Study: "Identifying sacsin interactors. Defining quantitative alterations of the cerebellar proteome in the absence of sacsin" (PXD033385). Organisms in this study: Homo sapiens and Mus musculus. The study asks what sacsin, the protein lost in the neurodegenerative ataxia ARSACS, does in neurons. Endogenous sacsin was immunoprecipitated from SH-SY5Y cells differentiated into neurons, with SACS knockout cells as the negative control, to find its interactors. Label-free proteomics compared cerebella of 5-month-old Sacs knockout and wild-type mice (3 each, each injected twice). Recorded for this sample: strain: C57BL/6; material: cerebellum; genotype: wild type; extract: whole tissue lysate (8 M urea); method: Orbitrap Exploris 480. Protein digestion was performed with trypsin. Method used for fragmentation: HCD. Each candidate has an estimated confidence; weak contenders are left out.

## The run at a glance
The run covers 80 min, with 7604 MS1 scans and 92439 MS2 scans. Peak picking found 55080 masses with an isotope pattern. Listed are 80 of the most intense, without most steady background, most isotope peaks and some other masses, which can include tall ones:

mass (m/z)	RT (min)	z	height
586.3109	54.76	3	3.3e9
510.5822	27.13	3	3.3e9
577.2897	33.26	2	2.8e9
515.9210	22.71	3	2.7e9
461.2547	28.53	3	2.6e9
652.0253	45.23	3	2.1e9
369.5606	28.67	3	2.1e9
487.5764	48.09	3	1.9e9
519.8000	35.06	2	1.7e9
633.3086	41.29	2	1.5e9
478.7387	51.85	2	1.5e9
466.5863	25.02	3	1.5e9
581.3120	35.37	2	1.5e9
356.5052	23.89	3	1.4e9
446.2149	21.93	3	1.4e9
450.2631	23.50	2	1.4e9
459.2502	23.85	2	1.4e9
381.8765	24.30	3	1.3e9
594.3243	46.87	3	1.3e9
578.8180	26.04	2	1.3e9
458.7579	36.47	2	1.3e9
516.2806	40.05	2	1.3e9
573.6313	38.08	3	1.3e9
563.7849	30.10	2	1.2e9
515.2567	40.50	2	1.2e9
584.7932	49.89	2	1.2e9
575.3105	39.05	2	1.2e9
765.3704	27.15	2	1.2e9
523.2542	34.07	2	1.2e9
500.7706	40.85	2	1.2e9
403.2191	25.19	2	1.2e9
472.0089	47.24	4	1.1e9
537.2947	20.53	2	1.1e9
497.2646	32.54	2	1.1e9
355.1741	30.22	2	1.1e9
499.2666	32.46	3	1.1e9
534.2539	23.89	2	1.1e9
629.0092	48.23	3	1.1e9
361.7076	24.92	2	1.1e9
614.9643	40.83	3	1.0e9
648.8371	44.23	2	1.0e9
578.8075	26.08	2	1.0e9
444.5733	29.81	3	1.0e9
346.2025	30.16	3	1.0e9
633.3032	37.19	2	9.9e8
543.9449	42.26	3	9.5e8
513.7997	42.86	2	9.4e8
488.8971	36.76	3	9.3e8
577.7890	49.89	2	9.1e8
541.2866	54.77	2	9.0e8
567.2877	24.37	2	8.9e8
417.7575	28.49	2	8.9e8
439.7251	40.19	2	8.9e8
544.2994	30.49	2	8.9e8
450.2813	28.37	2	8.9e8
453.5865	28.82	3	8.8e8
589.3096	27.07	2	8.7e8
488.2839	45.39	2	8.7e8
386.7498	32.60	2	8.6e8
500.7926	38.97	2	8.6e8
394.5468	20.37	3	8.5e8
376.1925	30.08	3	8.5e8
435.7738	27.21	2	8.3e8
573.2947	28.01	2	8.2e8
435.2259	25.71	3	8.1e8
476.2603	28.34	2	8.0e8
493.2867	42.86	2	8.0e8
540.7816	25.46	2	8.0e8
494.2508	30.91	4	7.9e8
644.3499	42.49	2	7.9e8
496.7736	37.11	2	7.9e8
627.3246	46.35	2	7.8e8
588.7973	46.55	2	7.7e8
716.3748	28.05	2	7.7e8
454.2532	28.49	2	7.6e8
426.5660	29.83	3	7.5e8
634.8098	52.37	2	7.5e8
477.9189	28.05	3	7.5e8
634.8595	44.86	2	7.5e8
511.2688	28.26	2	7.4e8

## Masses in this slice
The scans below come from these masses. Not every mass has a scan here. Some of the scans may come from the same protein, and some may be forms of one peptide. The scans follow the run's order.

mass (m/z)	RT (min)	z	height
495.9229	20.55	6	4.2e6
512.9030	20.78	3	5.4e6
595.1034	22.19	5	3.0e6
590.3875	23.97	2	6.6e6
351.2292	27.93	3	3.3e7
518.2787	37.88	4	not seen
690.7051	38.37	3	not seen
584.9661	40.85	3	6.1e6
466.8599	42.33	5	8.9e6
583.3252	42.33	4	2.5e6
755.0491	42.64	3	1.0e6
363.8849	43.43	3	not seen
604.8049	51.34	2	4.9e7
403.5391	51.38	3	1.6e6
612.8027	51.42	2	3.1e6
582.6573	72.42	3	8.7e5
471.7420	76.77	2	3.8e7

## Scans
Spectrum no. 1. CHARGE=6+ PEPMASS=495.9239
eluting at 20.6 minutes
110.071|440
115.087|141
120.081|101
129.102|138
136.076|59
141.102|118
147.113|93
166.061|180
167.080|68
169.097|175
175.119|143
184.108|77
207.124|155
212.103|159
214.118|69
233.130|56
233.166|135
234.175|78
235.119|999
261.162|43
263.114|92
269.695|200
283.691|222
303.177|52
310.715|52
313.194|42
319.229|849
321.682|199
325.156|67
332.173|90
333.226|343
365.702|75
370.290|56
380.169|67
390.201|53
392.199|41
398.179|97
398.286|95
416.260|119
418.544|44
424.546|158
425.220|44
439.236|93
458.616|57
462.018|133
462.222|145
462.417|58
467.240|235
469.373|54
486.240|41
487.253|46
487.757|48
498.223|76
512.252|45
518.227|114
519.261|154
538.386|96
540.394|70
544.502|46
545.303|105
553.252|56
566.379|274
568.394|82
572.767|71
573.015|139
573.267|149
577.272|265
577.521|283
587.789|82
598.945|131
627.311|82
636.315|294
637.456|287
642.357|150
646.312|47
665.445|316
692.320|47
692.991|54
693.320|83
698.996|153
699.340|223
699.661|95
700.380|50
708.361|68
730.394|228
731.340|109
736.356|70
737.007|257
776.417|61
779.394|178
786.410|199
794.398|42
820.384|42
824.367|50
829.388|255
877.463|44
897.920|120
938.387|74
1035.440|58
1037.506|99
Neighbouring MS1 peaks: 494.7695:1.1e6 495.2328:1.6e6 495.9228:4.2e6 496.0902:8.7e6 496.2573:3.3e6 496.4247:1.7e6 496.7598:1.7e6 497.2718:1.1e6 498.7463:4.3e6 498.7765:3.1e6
Best hit: RKIPAVPNGTAAHGEAEPHGGHSGPELQR (very strong)
Protein: Sodium-driven chloride bicarbonate exchanger (Slc4a10, Q5DTL9)
Matched peaks: 110.07 is Imm-H, 175.12 is y1, 283.69 is b5++, 303.18 is y2, 321.68 is y5++, 333.23 is b6++, 370.29 is a3, 392.20 is y11+++, 398.29 is b3, 416.26 is y3, 424.55 is y12+++, 519.26 is y10++, 538.39 is a5, 545.30 is y4, 566.38 is b5, 587.79 is y11++, 598.95 is y17+++, 627.31 is y12-H2O++, 636.32 is y12++, 642.36 is y5, 646.31 is y19+++, 665.45 is b6, 692.32 is y13-NH3++, 699.00 is y21+++, 736.36 is y14++, 737.01 is y22+++, 786.41 is y7, 820.38 is y16-H2O++, 829.39 is y16++, 897.92 is y17++, 1037.51 is y10

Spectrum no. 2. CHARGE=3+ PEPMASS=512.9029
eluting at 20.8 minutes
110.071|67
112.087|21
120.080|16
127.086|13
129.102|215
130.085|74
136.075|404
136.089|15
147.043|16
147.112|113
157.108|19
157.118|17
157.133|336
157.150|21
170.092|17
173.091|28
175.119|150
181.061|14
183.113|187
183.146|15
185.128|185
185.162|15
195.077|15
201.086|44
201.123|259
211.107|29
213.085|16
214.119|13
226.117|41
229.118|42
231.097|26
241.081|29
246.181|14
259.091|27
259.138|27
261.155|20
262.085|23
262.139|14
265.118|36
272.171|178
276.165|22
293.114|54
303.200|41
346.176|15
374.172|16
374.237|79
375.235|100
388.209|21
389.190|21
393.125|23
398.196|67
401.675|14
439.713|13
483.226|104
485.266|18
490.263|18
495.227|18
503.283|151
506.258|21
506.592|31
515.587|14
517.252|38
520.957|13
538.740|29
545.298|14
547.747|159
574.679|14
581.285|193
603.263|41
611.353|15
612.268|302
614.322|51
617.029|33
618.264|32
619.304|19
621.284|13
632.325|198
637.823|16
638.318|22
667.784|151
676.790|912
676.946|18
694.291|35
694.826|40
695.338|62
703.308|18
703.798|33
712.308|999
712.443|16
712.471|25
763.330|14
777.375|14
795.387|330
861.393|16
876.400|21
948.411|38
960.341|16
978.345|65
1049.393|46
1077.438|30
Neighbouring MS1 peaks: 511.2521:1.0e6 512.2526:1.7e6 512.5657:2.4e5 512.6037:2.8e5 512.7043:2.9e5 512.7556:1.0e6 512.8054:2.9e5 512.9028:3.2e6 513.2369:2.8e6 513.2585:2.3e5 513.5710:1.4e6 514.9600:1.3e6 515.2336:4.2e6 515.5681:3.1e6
Best hit: LAEEESCREDVTR (very strong)
Protein: Golgi apparatus protein 1 (Glg1, Q61543)
Matched peaks: 112.09 is Imm-R-NH3, 157.11 is y1-H2O, 157.13 is a2, 173.09 is internal-AE-CO, 175.12 is y1, 183.11 is internal-VT-H2O, 185.13 is b2, 201.09 is internal-AE, 201.12 is internal-VT, 231.10 is internal-EE-CO, 241.08 is internal-EE-H2O, 259.09 is internal-EE, 259.14 is y2-NH3, 276.17 is y2, 375.24 is y3, 388.21 is y6++, 439.71 is y7++, 483.23 is y8++, 490.26 is y4, 538.74 is y9-H2O++, 547.75 is y9++, 603.26 is y10-H2O++, 612.27 is y10++, 619.30 is y5, 667.78 is y11-H2O++, 676.79 is y11++, 703.31 is y12-H2O++, 703.80 is y12-NH3++, 712.31 is y12++, 861.39 is y7-NH3, 948.41 is y8-NH3

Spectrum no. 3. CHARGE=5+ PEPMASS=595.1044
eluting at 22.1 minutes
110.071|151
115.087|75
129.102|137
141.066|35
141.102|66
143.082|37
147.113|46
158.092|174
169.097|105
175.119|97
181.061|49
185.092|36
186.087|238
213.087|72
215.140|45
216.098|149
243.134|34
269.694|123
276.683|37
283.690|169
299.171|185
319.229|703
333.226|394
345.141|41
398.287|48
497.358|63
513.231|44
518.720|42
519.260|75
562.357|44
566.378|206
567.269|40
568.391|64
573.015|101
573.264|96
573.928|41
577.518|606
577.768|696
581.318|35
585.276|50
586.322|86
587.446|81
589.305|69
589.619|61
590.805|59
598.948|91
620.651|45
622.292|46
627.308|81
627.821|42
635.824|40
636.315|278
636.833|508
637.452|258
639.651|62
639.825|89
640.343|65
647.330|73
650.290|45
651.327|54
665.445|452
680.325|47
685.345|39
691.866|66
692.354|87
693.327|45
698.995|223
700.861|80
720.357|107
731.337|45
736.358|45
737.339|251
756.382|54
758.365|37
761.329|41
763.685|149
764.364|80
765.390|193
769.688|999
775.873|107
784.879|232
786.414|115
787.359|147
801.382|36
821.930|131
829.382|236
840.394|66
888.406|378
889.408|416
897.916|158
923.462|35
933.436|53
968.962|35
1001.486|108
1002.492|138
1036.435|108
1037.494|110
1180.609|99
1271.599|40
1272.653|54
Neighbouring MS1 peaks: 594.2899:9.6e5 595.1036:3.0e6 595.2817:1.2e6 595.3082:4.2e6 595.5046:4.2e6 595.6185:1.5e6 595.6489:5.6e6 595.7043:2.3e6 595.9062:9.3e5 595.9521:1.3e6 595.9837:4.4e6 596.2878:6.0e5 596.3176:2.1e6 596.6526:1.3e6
Compared with scan 1, this peptide measures about 0.99 Da heavier. The peaks in common include scan 1's y7, y10++, y12++, y14++, y16++, y17++, y17+++ and y21+++. Moved by the same mass, divided by the ion's charge: that scan's y22+++ to 737.34.
Best hit: RKIPAVPN[Deamidated]GTAAHGEAEPHGGHSGPELQR (moderate) or RKIPAVPNGTAAHGEAEPHGGHSGPELQR isolated at M+1 (very weak)
Protein: Sodium-driven chloride bicarbonate exchanger (Slc4a10, Q5DTL9)
Matched peaks under the best match: 110.07 is Imm-H, 158.09 is y1-NH3, 175.12 is y1, 283.69 is b5++, 333.23 is b6++, 345.14 is internal-N[Deamidated]GTA, 398.29 is b3, 513.23 is internal-PN[Deamidated]GTAA, 519.26 is y10++, 566.38 is b5, 598.95 is y17+++, 627.31 is y12-H2O++, 636.32 is y12++, 637.45 is a6, 665.45 is b6, 699.00 is y21+++, 736.36 is y14++, 737.34 is y22+++, 769.69 is y23+++, 786.41 is y7, 829.38 is y16++, 889.41 is y17-NH3++, 897.92 is y17++, 923.46 is y8, 933.44 is y18++, 968.96 is y19++

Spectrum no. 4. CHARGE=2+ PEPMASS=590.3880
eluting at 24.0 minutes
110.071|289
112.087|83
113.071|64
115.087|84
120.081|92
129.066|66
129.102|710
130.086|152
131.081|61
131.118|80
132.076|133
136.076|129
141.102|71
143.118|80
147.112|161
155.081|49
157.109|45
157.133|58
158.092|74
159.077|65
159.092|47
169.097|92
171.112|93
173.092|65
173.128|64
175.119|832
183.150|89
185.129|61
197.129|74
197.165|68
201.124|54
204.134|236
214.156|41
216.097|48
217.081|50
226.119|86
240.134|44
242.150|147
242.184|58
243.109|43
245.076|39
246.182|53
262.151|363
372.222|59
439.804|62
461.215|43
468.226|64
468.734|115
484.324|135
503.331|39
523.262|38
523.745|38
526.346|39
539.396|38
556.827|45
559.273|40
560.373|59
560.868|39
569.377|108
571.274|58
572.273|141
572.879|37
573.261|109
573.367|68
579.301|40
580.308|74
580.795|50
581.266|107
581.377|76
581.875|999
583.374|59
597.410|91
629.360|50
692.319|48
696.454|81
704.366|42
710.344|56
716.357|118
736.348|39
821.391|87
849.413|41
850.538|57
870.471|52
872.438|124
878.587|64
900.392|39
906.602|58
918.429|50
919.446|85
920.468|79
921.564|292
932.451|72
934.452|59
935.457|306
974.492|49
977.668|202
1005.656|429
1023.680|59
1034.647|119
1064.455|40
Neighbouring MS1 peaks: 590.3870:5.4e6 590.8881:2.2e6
Best hit: KLANRIPIVR (very strong)
Protein: Sodium-driven chloride bicarbonate exchanger (Slc4a10, Q5DTL9)
Matched peaks: 112.09 is Imm-R-NH3, 157.11 is y1-H2O, 158.09 is y1-NH3, 175.12 is y1, 242.18 is b2, 484.32 is y4, 503.33 is b9++, 526.35 is y9++, 581.38 is precursor-H2O++, 581.88 is precursor-NH3++, 583.37 is b5, 597.41 is y5, 696.45 is b6, 850.54 is y7-NH3, 906.60 is b8, 921.56 is y8-NH3, 977.67 is a9, 1005.66 is b9, 1034.65 is y9-NH3

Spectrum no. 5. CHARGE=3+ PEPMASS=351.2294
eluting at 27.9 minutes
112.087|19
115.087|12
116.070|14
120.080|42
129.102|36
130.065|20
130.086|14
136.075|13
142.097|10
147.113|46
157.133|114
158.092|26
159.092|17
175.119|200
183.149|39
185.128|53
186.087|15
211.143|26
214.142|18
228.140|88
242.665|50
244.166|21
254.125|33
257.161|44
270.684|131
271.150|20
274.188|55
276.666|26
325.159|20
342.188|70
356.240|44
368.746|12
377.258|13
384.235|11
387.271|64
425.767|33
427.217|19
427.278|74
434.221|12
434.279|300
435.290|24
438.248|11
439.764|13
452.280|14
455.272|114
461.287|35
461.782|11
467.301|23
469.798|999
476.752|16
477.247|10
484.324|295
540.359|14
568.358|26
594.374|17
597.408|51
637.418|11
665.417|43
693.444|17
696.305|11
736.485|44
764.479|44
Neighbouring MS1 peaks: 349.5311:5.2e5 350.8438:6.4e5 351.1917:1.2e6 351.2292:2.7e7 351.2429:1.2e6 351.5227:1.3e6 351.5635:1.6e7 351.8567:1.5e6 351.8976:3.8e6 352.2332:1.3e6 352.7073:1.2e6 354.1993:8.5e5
Relative to scan 4, this peptide measures about 128.10 Da lighter. Recurring here: that scan's y1, y4 and y5. Moved by the same mass: that scan's b5 to 455.27 (b4 here), b6 to 568.36 (b5 here).
Best hit: LANRIPIVR (very strong)
Protein: Sodium-driven chloride bicarbonate exchanger (Slc4a10, Q5DTL9)
Matched peaks: 112.09 is Imm-R-NH3, 157.13 is a2, 158.09 is y1-NH3, 175.12 is y1, 183.15 is internal-IP-CO, 185.13 is b2, 186.09 is internal-AN, 211.14 is internal-IP, 228.14 is b4++, 242.67 is y4++, 257.16 is y2-NH3, 271.15 is internal-NR, 274.19 is y2, 342.19 is internal-ANR, 368.75 is y6-NH3++, 377.26 is y6++, 384.24 is internal-NRI, 387.27 is y3, 425.77 is y7-NH3++, 427.28 is a4, 434.28 is y7++, 438.25 is b4-NH3, 455.27 is b4, 461.29 is y8-NH3++, 467.30 is y4-NH3, 469.80 is y8++, 484.32 is y4, 540.36 is a5, 568.36 is b5, 597.41 is y5, 736.49 is y6-NH3

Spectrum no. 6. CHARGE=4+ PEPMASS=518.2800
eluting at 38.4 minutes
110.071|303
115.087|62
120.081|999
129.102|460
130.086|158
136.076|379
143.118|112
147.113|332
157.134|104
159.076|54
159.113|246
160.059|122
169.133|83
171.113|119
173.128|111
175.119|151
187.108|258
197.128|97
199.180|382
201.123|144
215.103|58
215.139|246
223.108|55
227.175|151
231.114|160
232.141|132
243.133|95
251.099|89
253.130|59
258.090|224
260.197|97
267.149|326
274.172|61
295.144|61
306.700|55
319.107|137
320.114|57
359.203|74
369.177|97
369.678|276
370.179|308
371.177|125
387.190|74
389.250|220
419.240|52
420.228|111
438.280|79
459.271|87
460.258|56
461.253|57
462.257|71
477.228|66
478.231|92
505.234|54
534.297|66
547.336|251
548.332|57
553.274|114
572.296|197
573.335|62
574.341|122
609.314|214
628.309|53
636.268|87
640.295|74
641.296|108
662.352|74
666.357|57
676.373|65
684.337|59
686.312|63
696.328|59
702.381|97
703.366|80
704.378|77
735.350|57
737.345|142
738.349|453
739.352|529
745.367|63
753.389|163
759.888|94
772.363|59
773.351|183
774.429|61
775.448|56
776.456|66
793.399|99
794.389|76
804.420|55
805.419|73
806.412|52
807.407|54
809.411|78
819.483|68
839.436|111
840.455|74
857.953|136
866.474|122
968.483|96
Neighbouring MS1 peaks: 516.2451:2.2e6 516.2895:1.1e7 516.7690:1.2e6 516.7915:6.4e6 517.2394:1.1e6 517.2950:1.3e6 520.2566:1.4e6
Best hit: LLEPVDHGKIEYEPFRK (very strong)
Protein: Probable ATP-dependent RNA helicase DDX46 (Ddx46, Q569Z5)
Matched peaks: 110.07 is Imm-H, 120.08 is Imm-F, 129.10 is y1-H2O, 130.09 is y1-NH3, 136.08 is Imm-Y, 147.11 is y1, 199.18 is a2, 227.18 is b2, 274.17 is y4++, 420.23 is y6++, 547.34 is y4, 572.30 is y14+++, 676.37 is y5, 702.38 is y11++, 753.39 is b13-H2O++, 759.89 is y12++, 804.42 is b7, 809.41 is y13++, 839.44 is y6, 857.95 is y14++, 968.48 is y7

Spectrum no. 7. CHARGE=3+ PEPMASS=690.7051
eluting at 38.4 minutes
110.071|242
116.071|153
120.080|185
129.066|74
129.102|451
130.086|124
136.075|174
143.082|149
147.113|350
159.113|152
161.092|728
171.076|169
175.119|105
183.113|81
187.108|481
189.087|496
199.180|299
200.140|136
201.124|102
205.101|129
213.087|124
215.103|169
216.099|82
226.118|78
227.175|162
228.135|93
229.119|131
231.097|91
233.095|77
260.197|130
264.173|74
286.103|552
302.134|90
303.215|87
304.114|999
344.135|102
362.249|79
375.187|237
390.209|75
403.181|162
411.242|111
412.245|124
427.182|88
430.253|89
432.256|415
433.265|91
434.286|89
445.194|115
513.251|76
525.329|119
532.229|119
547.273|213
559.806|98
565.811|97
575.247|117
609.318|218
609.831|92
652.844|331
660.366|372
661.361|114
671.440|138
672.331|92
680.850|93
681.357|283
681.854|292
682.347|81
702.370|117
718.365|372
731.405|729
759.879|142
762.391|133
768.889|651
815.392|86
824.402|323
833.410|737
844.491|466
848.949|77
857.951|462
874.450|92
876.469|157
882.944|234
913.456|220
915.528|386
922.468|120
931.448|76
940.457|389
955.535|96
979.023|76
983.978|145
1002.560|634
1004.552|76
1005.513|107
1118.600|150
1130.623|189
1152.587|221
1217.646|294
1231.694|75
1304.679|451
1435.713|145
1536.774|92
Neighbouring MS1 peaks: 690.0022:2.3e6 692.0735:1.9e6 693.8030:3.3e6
The same neutral mass as scan 6, at another charge and at about the same time. Shared peaks include scan 6's b2, y1, y11++, y12++ and y14++.
Best hit: LLEPVDHGKIEYEPFRK (strong)
Protein: Probable ATP-dependent RNA helicase DDX46 (Ddx46, Q569Z5)
Matched peaks: 110.07 is Imm-H, 120.08 is Imm-F, 129.10 is y1-H2O, 130.09 is y1-NH3, 136.08 is Imm-Y, 147.11 is y1, 199.18 is a2, 227.18 is b2, 303.22 is y2, 702.37 is y11++, 759.88 is y12++, 762.39 is b13++, 848.95 is y14-H2O++, 857.95 is y14++, 913.46 is y15-H2O++, 922.47 is y15++, 979.02 is y16++
Probable second peptide in the scan: TSDVETMSSQSALALDERK/3 at m/z 690.00, with 189.09 is b2, 304.11 is b3, 403.18 is b4, 432.26 is y3, 660.37 is y5, 731.41 is y6, 844.49 is y7, 915.53 is y8, 1002.56 is y9, 1130.62 is y10, 1217.65 is y11, 1304.68 is y12, 1435.71 is y13, 1536.77 is y14

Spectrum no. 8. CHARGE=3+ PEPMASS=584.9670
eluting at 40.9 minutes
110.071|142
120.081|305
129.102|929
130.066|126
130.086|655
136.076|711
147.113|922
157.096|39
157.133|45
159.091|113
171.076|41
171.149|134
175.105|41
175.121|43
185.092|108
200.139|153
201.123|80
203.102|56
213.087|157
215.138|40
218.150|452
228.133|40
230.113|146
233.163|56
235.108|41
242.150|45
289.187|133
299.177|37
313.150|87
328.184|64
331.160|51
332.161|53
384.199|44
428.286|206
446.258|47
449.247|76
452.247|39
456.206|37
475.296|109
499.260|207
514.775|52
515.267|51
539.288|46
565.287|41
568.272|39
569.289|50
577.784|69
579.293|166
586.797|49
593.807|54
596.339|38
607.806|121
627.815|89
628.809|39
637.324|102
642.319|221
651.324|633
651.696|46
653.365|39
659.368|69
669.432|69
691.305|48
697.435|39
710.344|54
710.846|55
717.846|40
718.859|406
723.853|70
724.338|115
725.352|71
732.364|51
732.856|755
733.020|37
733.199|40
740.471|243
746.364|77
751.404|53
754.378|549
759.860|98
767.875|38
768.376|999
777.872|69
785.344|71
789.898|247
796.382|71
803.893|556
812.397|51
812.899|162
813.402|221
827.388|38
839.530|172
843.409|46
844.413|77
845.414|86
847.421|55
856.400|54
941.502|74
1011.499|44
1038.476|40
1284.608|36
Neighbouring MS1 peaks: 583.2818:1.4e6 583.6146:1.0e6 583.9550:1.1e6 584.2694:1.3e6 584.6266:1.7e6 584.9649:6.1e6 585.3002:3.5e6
Best hit: RLNDRIEMWSYAAK (very strong)
Protein: Golgi apparatus protein 1 (Glg1, Q61543)
Matched peaks: 129.10 is y1-H2O, 130.09 is y1-NH3, 136.08 is Imm-Y, 147.11 is y1, 159.09 is Imm-W, 200.14 is y2-H2O, 201.12 is y2-NH3, 218.15 is y2, 228.13 is internal-LN, 235.11 is internal-YA, 289.19 is y3, 328.18 is b5++, 449.25 is b7++, 452.25 is y4, 499.26 is b4, 514.78 is b8++, 539.29 is y5, 579.29 is precursor-NH3+++, 607.81 is b9++, 627.82 is y10++, 642.32 is b10-H2O++, 651.32 is b10++, 723.85 is b11-H2O++, 724.34 is b11-NH3++, 725.35 is y6, 732.86 is b11++, 759.86 is b12-NH3++, 768.38 is b12++, 789.90 is y13-H2O++, 803.89 is b13++, 856.40 is y7, 1011.50 is b8-NH3, 1284.61 is b10-NH3

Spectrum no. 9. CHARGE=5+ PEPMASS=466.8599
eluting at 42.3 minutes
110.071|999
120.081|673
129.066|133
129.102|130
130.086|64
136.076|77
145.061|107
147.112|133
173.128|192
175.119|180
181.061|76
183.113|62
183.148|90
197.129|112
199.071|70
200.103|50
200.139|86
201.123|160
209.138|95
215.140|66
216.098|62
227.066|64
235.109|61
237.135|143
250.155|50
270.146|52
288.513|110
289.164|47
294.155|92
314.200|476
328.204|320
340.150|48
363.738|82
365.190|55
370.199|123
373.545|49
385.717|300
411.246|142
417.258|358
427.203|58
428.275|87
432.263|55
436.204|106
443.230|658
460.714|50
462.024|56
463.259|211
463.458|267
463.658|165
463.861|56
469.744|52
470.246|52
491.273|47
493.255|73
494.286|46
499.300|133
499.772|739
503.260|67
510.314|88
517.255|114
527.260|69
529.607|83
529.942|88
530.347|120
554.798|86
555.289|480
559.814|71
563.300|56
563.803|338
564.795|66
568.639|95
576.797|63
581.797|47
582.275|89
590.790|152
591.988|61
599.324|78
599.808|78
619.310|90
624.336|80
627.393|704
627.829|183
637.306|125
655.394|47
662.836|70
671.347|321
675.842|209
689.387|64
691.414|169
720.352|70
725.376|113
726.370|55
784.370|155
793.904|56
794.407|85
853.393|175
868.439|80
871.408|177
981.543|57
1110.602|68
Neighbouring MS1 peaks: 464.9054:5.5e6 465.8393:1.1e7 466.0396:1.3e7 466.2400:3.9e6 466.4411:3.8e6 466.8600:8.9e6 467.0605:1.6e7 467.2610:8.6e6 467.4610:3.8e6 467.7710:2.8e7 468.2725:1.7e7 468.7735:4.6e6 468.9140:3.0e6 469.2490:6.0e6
Best hit: EDLEGHRTLFIGVHVPLGGRK (strong)
Protein: Sodium-driven chloride bicarbonate exchanger (Slc4a10, Q5DTL9)
Matched peaks: 110.07 is Imm-H, 120.08 is Imm-F, 129.10 is y1-H2O, 130.09 is y1-NH3, 147.11 is y1, 227.07 is b2-H2O, 288.51 is y8+++, 294.16 is internal-GVH, 314.20 is y6++, 340.15 is b3-H2O, 363.74 is y7++, 417.26 is y4, 432.26 is y8++, 460.71 is b8-H2O++, 463.26 is precursor-H2O^5, 463.46 is precursor-NH3^5, 463.66 is precursor-NH3^5 isotope, 463.86 is precursor-NH3^5 2nd isotope, 510.31 is y10++, 517.26 is b9-H2O++, 530.35 is y5, 568.64 is b15+++, 590.79 is b10-H2O++, 599.81 is b10++, 627.39 is y6, 675.84 is b12-H2O++, 725.38 is b13-H2O++, 793.90 is b14-H2O++, 794.41 is b14-NH3++

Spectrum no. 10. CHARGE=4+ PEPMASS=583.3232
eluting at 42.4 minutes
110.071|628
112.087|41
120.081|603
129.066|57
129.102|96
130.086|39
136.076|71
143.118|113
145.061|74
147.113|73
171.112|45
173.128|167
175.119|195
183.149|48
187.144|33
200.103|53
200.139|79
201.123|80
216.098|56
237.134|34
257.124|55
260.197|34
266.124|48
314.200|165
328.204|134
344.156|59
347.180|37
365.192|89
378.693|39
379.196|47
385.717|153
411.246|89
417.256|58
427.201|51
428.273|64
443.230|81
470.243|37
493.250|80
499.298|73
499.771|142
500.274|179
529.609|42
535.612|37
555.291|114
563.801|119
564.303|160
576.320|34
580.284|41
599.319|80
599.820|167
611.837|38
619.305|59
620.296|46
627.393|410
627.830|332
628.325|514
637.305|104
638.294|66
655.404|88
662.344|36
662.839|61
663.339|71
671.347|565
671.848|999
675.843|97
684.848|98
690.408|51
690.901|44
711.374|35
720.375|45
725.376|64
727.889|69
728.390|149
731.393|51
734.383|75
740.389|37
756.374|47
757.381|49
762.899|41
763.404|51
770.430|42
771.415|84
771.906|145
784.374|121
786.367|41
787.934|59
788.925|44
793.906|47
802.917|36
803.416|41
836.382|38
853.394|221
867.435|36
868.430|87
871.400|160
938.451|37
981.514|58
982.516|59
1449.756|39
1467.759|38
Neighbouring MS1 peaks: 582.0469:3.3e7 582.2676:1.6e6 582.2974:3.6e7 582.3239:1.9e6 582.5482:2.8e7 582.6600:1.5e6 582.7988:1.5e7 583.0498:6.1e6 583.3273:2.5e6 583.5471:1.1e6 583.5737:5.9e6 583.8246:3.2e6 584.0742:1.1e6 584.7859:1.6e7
Same neutral mass as scan 9, at another charge and at about the same time. The peaks in common include scan 9's y1, y4, y6 and y6++.
Best hit: EDLEGHRTLFIGVHVPLGGRK (strong)
Protein: Sodium-driven chloride bicarbonate exchanger (Slc4a10, Q5DTL9)
Matched peaks: 110.07 is Imm-H, 112.09 is Imm-R-NH3, 120.08 is Imm-F, 129.10 is y1-H2O, 130.09 is y1-NH3, 147.11 is y1, 314.20 is y6++, 417.26 is y4, 535.61 is b14+++, 627.39 is y6, 675.84 is b12-H2O++, 684.85 is b12++, 725.38 is b13-H2O++, 734.38 is b13++, 793.91 is b14-H2O++, 802.92 is b14++, 803.42 is b14++ isotope, 1449.76 is b13-H2O, 1467.76 is b13

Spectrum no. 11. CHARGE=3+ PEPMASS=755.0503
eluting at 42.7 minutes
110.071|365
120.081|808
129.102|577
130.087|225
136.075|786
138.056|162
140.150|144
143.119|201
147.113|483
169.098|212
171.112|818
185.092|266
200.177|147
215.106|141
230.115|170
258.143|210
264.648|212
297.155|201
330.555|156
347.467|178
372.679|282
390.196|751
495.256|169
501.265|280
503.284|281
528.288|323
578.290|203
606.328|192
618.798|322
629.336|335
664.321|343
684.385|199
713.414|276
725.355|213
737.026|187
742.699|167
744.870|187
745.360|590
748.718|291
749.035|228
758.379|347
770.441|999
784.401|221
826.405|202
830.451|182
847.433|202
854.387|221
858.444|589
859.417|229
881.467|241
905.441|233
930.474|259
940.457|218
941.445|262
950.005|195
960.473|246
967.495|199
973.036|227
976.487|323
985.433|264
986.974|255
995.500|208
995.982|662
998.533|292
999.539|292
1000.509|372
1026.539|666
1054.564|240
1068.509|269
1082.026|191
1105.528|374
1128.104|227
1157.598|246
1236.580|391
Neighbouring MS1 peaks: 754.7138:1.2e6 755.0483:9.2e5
Best hit: SRIMEQIPAPAQNTFSASSAR isolated at M+1 (strong)
Protein: Protein phosphatase 1 regulatory subunit 12B (Ppp1r12b, Q8BG95)
Matched peaks: 120.08 is Imm-F, 297.16 is internal-PAQ, 578.29 is y6, 618.80 is y12++, 725.36 is y7, 745.36 is b6, 748.72 is precursor-H2O+++, 749.04 is precursor-NH3+++, 826.41 is y8, 830.45 is a7, 858.44 is b7, 940.46 is y9, 1026.54 is b9, 1068.51 is y10, 1236.58 is y12

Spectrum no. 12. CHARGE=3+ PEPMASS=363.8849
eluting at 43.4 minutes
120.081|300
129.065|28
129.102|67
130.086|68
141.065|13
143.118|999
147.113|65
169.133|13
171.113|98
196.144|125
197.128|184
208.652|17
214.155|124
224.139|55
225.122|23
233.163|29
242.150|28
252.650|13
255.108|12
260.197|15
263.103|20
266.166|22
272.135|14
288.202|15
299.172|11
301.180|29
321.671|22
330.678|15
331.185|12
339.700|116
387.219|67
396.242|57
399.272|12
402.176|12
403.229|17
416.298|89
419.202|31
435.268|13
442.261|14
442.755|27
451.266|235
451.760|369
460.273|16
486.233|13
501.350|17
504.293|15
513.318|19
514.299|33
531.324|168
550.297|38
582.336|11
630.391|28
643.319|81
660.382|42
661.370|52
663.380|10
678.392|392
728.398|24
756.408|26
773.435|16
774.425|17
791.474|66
Best hit: GIQLFDRIK (very strong)
Protein: Sodium-driven chloride bicarbonate exchanger (Slc4a10, Q5DTL9) (or a close relative)
Matched peaks: 120.08 is Imm-F, 129.10 is y1-H2O, 130.09 is y1-NH3, 143.12 is a2, 147.11 is y1, 171.11 is b2, 208.65 is y3++, 214.16 is internal-IQ-CO, 242.15 is internal-IQ, 260.20 is y2, 263.10 is internal-FD, 266.17 is y4++, 272.14 is internal-DR, 299.17 is b3, 331.19 is y5-NH3++, 339.70 is y5++, 396.24 is y6++, 399.27 is y3-NH3, 416.30 is y3, 419.20 is internal-FDR, 451.27 is y7-H2O++, 451.76 is y7-NH3++, 460.27 is y7++, 513.32 is y4-H2O, 514.30 is y4-NH3, 531.32 is y4, 660.38 is y5-H2O, 661.37 is y5-NH3, 678.39 is y5, 791.47 is y6

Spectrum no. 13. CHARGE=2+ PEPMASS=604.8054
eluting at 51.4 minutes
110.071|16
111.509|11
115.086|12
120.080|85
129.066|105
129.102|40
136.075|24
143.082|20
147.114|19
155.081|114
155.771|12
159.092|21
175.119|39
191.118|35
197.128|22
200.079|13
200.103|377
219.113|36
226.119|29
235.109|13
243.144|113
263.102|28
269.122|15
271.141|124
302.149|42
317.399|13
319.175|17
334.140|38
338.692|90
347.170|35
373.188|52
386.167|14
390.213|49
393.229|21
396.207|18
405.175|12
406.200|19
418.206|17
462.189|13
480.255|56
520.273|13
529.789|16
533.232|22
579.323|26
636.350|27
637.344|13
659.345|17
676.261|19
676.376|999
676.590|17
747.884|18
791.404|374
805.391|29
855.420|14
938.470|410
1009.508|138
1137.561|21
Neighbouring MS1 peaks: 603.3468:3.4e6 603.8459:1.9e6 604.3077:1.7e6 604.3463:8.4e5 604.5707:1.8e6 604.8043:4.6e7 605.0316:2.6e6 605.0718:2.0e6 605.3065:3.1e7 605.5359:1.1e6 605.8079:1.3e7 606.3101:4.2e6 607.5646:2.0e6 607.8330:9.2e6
Best hit: AGAAFDPVSFAR (very strong)
Protein: Synaptogyrin-3 (Syngr3, Q8R191)
Matched peaks: 115.09 is internal-AA-CO, 120.08 is Imm-F, 129.07 is b2, 143.08 is internal-AA, 175.12 is y1, 191.12 is internal-AF-CO, 197.13 is internal-PV, 200.10 is b3, 219.11 is internal-AF, 235.11 is internal-SF, 243.14 is a4, 263.10 is internal-FD, 271.14 is b4, 334.14 is internal-AFD, 338.69 is y6++, 347.17 is internal-GAAF, 390.21 is a5, 396.21 is y7++, 405.18 is internal-AAFD, 418.21 is b5, 480.26 is y4, 533.23 is b6, 579.32 is y5, 659.35 is y6-NH3, 676.38 is y6, 791.40 is y7, 938.47 is y8, 1009.51 is y9, 1137.56 is y11

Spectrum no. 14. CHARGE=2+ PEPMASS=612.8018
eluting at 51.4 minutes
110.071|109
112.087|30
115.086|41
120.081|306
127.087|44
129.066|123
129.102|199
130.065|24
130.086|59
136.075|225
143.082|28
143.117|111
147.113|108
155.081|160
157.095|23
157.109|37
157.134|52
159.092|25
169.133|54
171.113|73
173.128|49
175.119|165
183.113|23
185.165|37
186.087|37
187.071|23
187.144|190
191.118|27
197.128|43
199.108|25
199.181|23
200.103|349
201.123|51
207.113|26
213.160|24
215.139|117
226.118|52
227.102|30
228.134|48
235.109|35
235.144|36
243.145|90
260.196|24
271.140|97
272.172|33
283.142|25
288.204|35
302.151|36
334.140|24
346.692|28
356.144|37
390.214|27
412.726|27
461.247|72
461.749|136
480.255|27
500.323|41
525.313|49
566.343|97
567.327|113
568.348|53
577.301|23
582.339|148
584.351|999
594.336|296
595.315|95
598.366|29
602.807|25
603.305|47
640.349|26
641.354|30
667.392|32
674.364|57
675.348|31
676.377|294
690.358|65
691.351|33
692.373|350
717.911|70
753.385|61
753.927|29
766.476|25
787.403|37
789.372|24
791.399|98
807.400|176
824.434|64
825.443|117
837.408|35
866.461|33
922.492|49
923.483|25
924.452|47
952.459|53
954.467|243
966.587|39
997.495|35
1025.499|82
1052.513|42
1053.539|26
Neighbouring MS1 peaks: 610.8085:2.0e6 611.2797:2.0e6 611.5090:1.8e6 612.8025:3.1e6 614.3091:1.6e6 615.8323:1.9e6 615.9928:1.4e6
Against scan 13, the neutral mass is about 15.99 Da heavier. The peaks in common include scan 13's b2, b3, b4, y1 and y4. Shifted by that mass, divided by the ion's charge: that scan's y6 to 692.37, y6++ to 346.69, y7 to 807.40, y8 to 954.47, y9 to 1025.50.
Best hit: AGAAFDP[Oxidation]VSFAR (weak)
Protein: Synaptogyrin-3 (Syngr3, Q8R191), if the peptide is right
Matched peaks: 112.09 is Imm-R-NH3, 120.08 is Imm-F, 129.07 is b2, 157.11 is y1-H2O, 175.12 is y1, 200.10 is b3, 243.15 is a4, 271.14 is b4, 334.14 is internal-AFD, 346.69 is y6++, 480.26 is y4, 674.36 is y6-H2O, 675.35 is y6-NH3, 692.37 is y6, 807.40 is y7, 954.47 is y8, 1025.50 is y9

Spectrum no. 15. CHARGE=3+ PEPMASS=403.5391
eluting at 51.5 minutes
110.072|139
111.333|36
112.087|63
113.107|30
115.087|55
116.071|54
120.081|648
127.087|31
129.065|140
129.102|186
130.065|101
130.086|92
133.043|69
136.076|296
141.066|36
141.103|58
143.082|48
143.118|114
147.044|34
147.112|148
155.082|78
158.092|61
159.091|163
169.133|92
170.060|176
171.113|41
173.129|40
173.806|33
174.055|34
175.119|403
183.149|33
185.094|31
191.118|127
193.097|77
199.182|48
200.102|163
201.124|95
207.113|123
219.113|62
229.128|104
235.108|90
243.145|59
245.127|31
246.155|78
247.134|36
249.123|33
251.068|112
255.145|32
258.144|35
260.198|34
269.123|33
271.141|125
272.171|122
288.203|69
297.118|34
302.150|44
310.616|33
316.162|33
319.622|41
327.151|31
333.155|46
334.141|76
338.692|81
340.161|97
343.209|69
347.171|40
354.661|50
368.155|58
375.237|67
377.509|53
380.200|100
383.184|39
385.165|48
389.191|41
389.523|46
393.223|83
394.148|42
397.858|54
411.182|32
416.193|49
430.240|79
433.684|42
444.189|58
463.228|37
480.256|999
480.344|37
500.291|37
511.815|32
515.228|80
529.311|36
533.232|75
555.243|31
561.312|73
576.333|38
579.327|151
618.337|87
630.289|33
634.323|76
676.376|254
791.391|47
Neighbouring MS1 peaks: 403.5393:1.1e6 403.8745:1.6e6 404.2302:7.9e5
Same neutral mass as scan 13, in a different charge state and at about the same time. The peaks in common include scan 13's b4, b6, y1, y4, y5, y6, y6++ and y7.
Best hit: AGAAFDPVSFAR (very strong)
Protein: Synaptogyrin-3 (Syngr3, Q8R191)
Matched peaks: 112.09 is Imm-R-NH3, 115.09 is internal-AA-CO, 120.08 is Imm-F, 129.07 is b2, 143.08 is internal-AA, 158.09 is y1-NH3, 175.12 is y1, 191.12 is internal-AF-CO, 200.10 is b3, 207.11 is internal-SF-CO, 219.11 is internal-AF, 229.13 is y2-NH3, 235.11 is internal-SF, 243.15 is a4, 246.16 is y2, 271.14 is b4, 334.14 is internal-AFD, 338.69 is y6++, 347.17 is internal-GAAF, 393.22 is y3, 397.86 is precursor-NH3+++, 463.23 is y4-NH3, 480.26 is y4, 515.23 is b6-H2O, 533.23 is b6, 561.31 is y5-H2O, 579.33 is y5, 630.29 is b7, 676.38 is y6, 791.39 is y7

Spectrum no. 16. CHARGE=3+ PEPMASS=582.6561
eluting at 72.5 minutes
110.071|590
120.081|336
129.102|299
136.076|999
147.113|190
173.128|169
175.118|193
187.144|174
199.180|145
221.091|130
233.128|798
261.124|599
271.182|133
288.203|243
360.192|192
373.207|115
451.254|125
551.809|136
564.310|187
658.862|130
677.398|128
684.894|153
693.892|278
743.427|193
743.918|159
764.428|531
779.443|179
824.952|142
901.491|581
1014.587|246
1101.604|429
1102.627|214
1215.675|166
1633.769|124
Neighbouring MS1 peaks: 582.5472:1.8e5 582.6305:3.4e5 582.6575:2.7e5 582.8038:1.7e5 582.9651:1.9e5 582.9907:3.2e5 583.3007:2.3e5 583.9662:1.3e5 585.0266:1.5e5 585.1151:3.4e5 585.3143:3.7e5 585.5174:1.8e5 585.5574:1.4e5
Best hit: PYVATLSLHSLFELR (very strong)
Protein: Sodium-driven chloride bicarbonate exchanger (Slc4a10, Q5DTL9) (or a close relative)
Matched peaks: 110.07 is Imm-H, 120.08 is Imm-F, 136.08 is Imm-Y, 175.12 is y1, 233.13 is a2, 261.12 is b2, 288.20 is y2, 360.19 is b3, 373.21 is internal-ATLS, 451.25 is y7++, 564.31 is y4, 677.40 is y5, 684.89 is y12-H2O++, 693.89 is y12++, 743.43 is y13++, 764.43 is y6, 824.95 is y14++, 901.49 is y7, 1014.59 is y8, 1101.60 is y9

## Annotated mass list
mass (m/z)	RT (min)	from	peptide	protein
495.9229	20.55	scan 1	RKIPAVPNGTAAHGEAEPHGGHSGPELQR	Slc4a10
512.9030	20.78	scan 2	LAEEESCREDVTR	Glg1
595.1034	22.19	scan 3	RKIPAVPN[Deamidated]GTAAHGEAEPHGGHSGPELQR (uncertain)	Slc4a10
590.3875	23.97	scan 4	KLANRIPIVR	Slc4a10
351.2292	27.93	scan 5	LANRIPIVR	Slc4a10
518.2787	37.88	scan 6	LLEPVDHGKIEYEPFRK	Ddx46
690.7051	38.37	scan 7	LLEPVDHGKIEYEPFRK	Ddx46
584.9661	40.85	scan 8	RLNDRIEMWSYAAK	Glg1
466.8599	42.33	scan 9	EDLEGHRTLFIGVHVPLGGRK	Slc4a10
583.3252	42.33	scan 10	EDLEGHRTLFIGVHVPLGGRK	Slc4a10
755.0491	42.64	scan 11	SRIMEQIPAPAQNTFSASSAR isolated at M+1	Ppp1r12b
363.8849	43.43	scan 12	GIQLFDRIK	Slc4a10 (or a close relative)
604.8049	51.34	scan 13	AGAAFDPVSFAR	Syngr3
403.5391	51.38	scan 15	AGAAFDPVSFAR	Syngr3
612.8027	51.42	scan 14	AGAAFDP[Oxidation]VSFAR (uncertain)	Syngr3, if the peptide is right
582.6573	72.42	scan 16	PYVATLSLHSLFELR	Slc4a10 (or a close relative)
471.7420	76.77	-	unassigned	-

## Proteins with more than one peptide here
- Scans 1, 3, 4, 5, 9, 10, 12 and 16: 6 peptides of Sodium-driven chloride bicarbonate exchanger (Slc4a10, Q5DTL9). These scans cover residues 40-60, 157-171, 228-237, 450-478 and 952-960 of its 1118 residues. 2 of the peptides could also come from a close relative.
- Scans 2 and 8: 2 peptides of Golgi apparatus protein 1 (Glg1, Q61543). These scans cover residues 108-120 and 1107-1120 of its 1175 residues.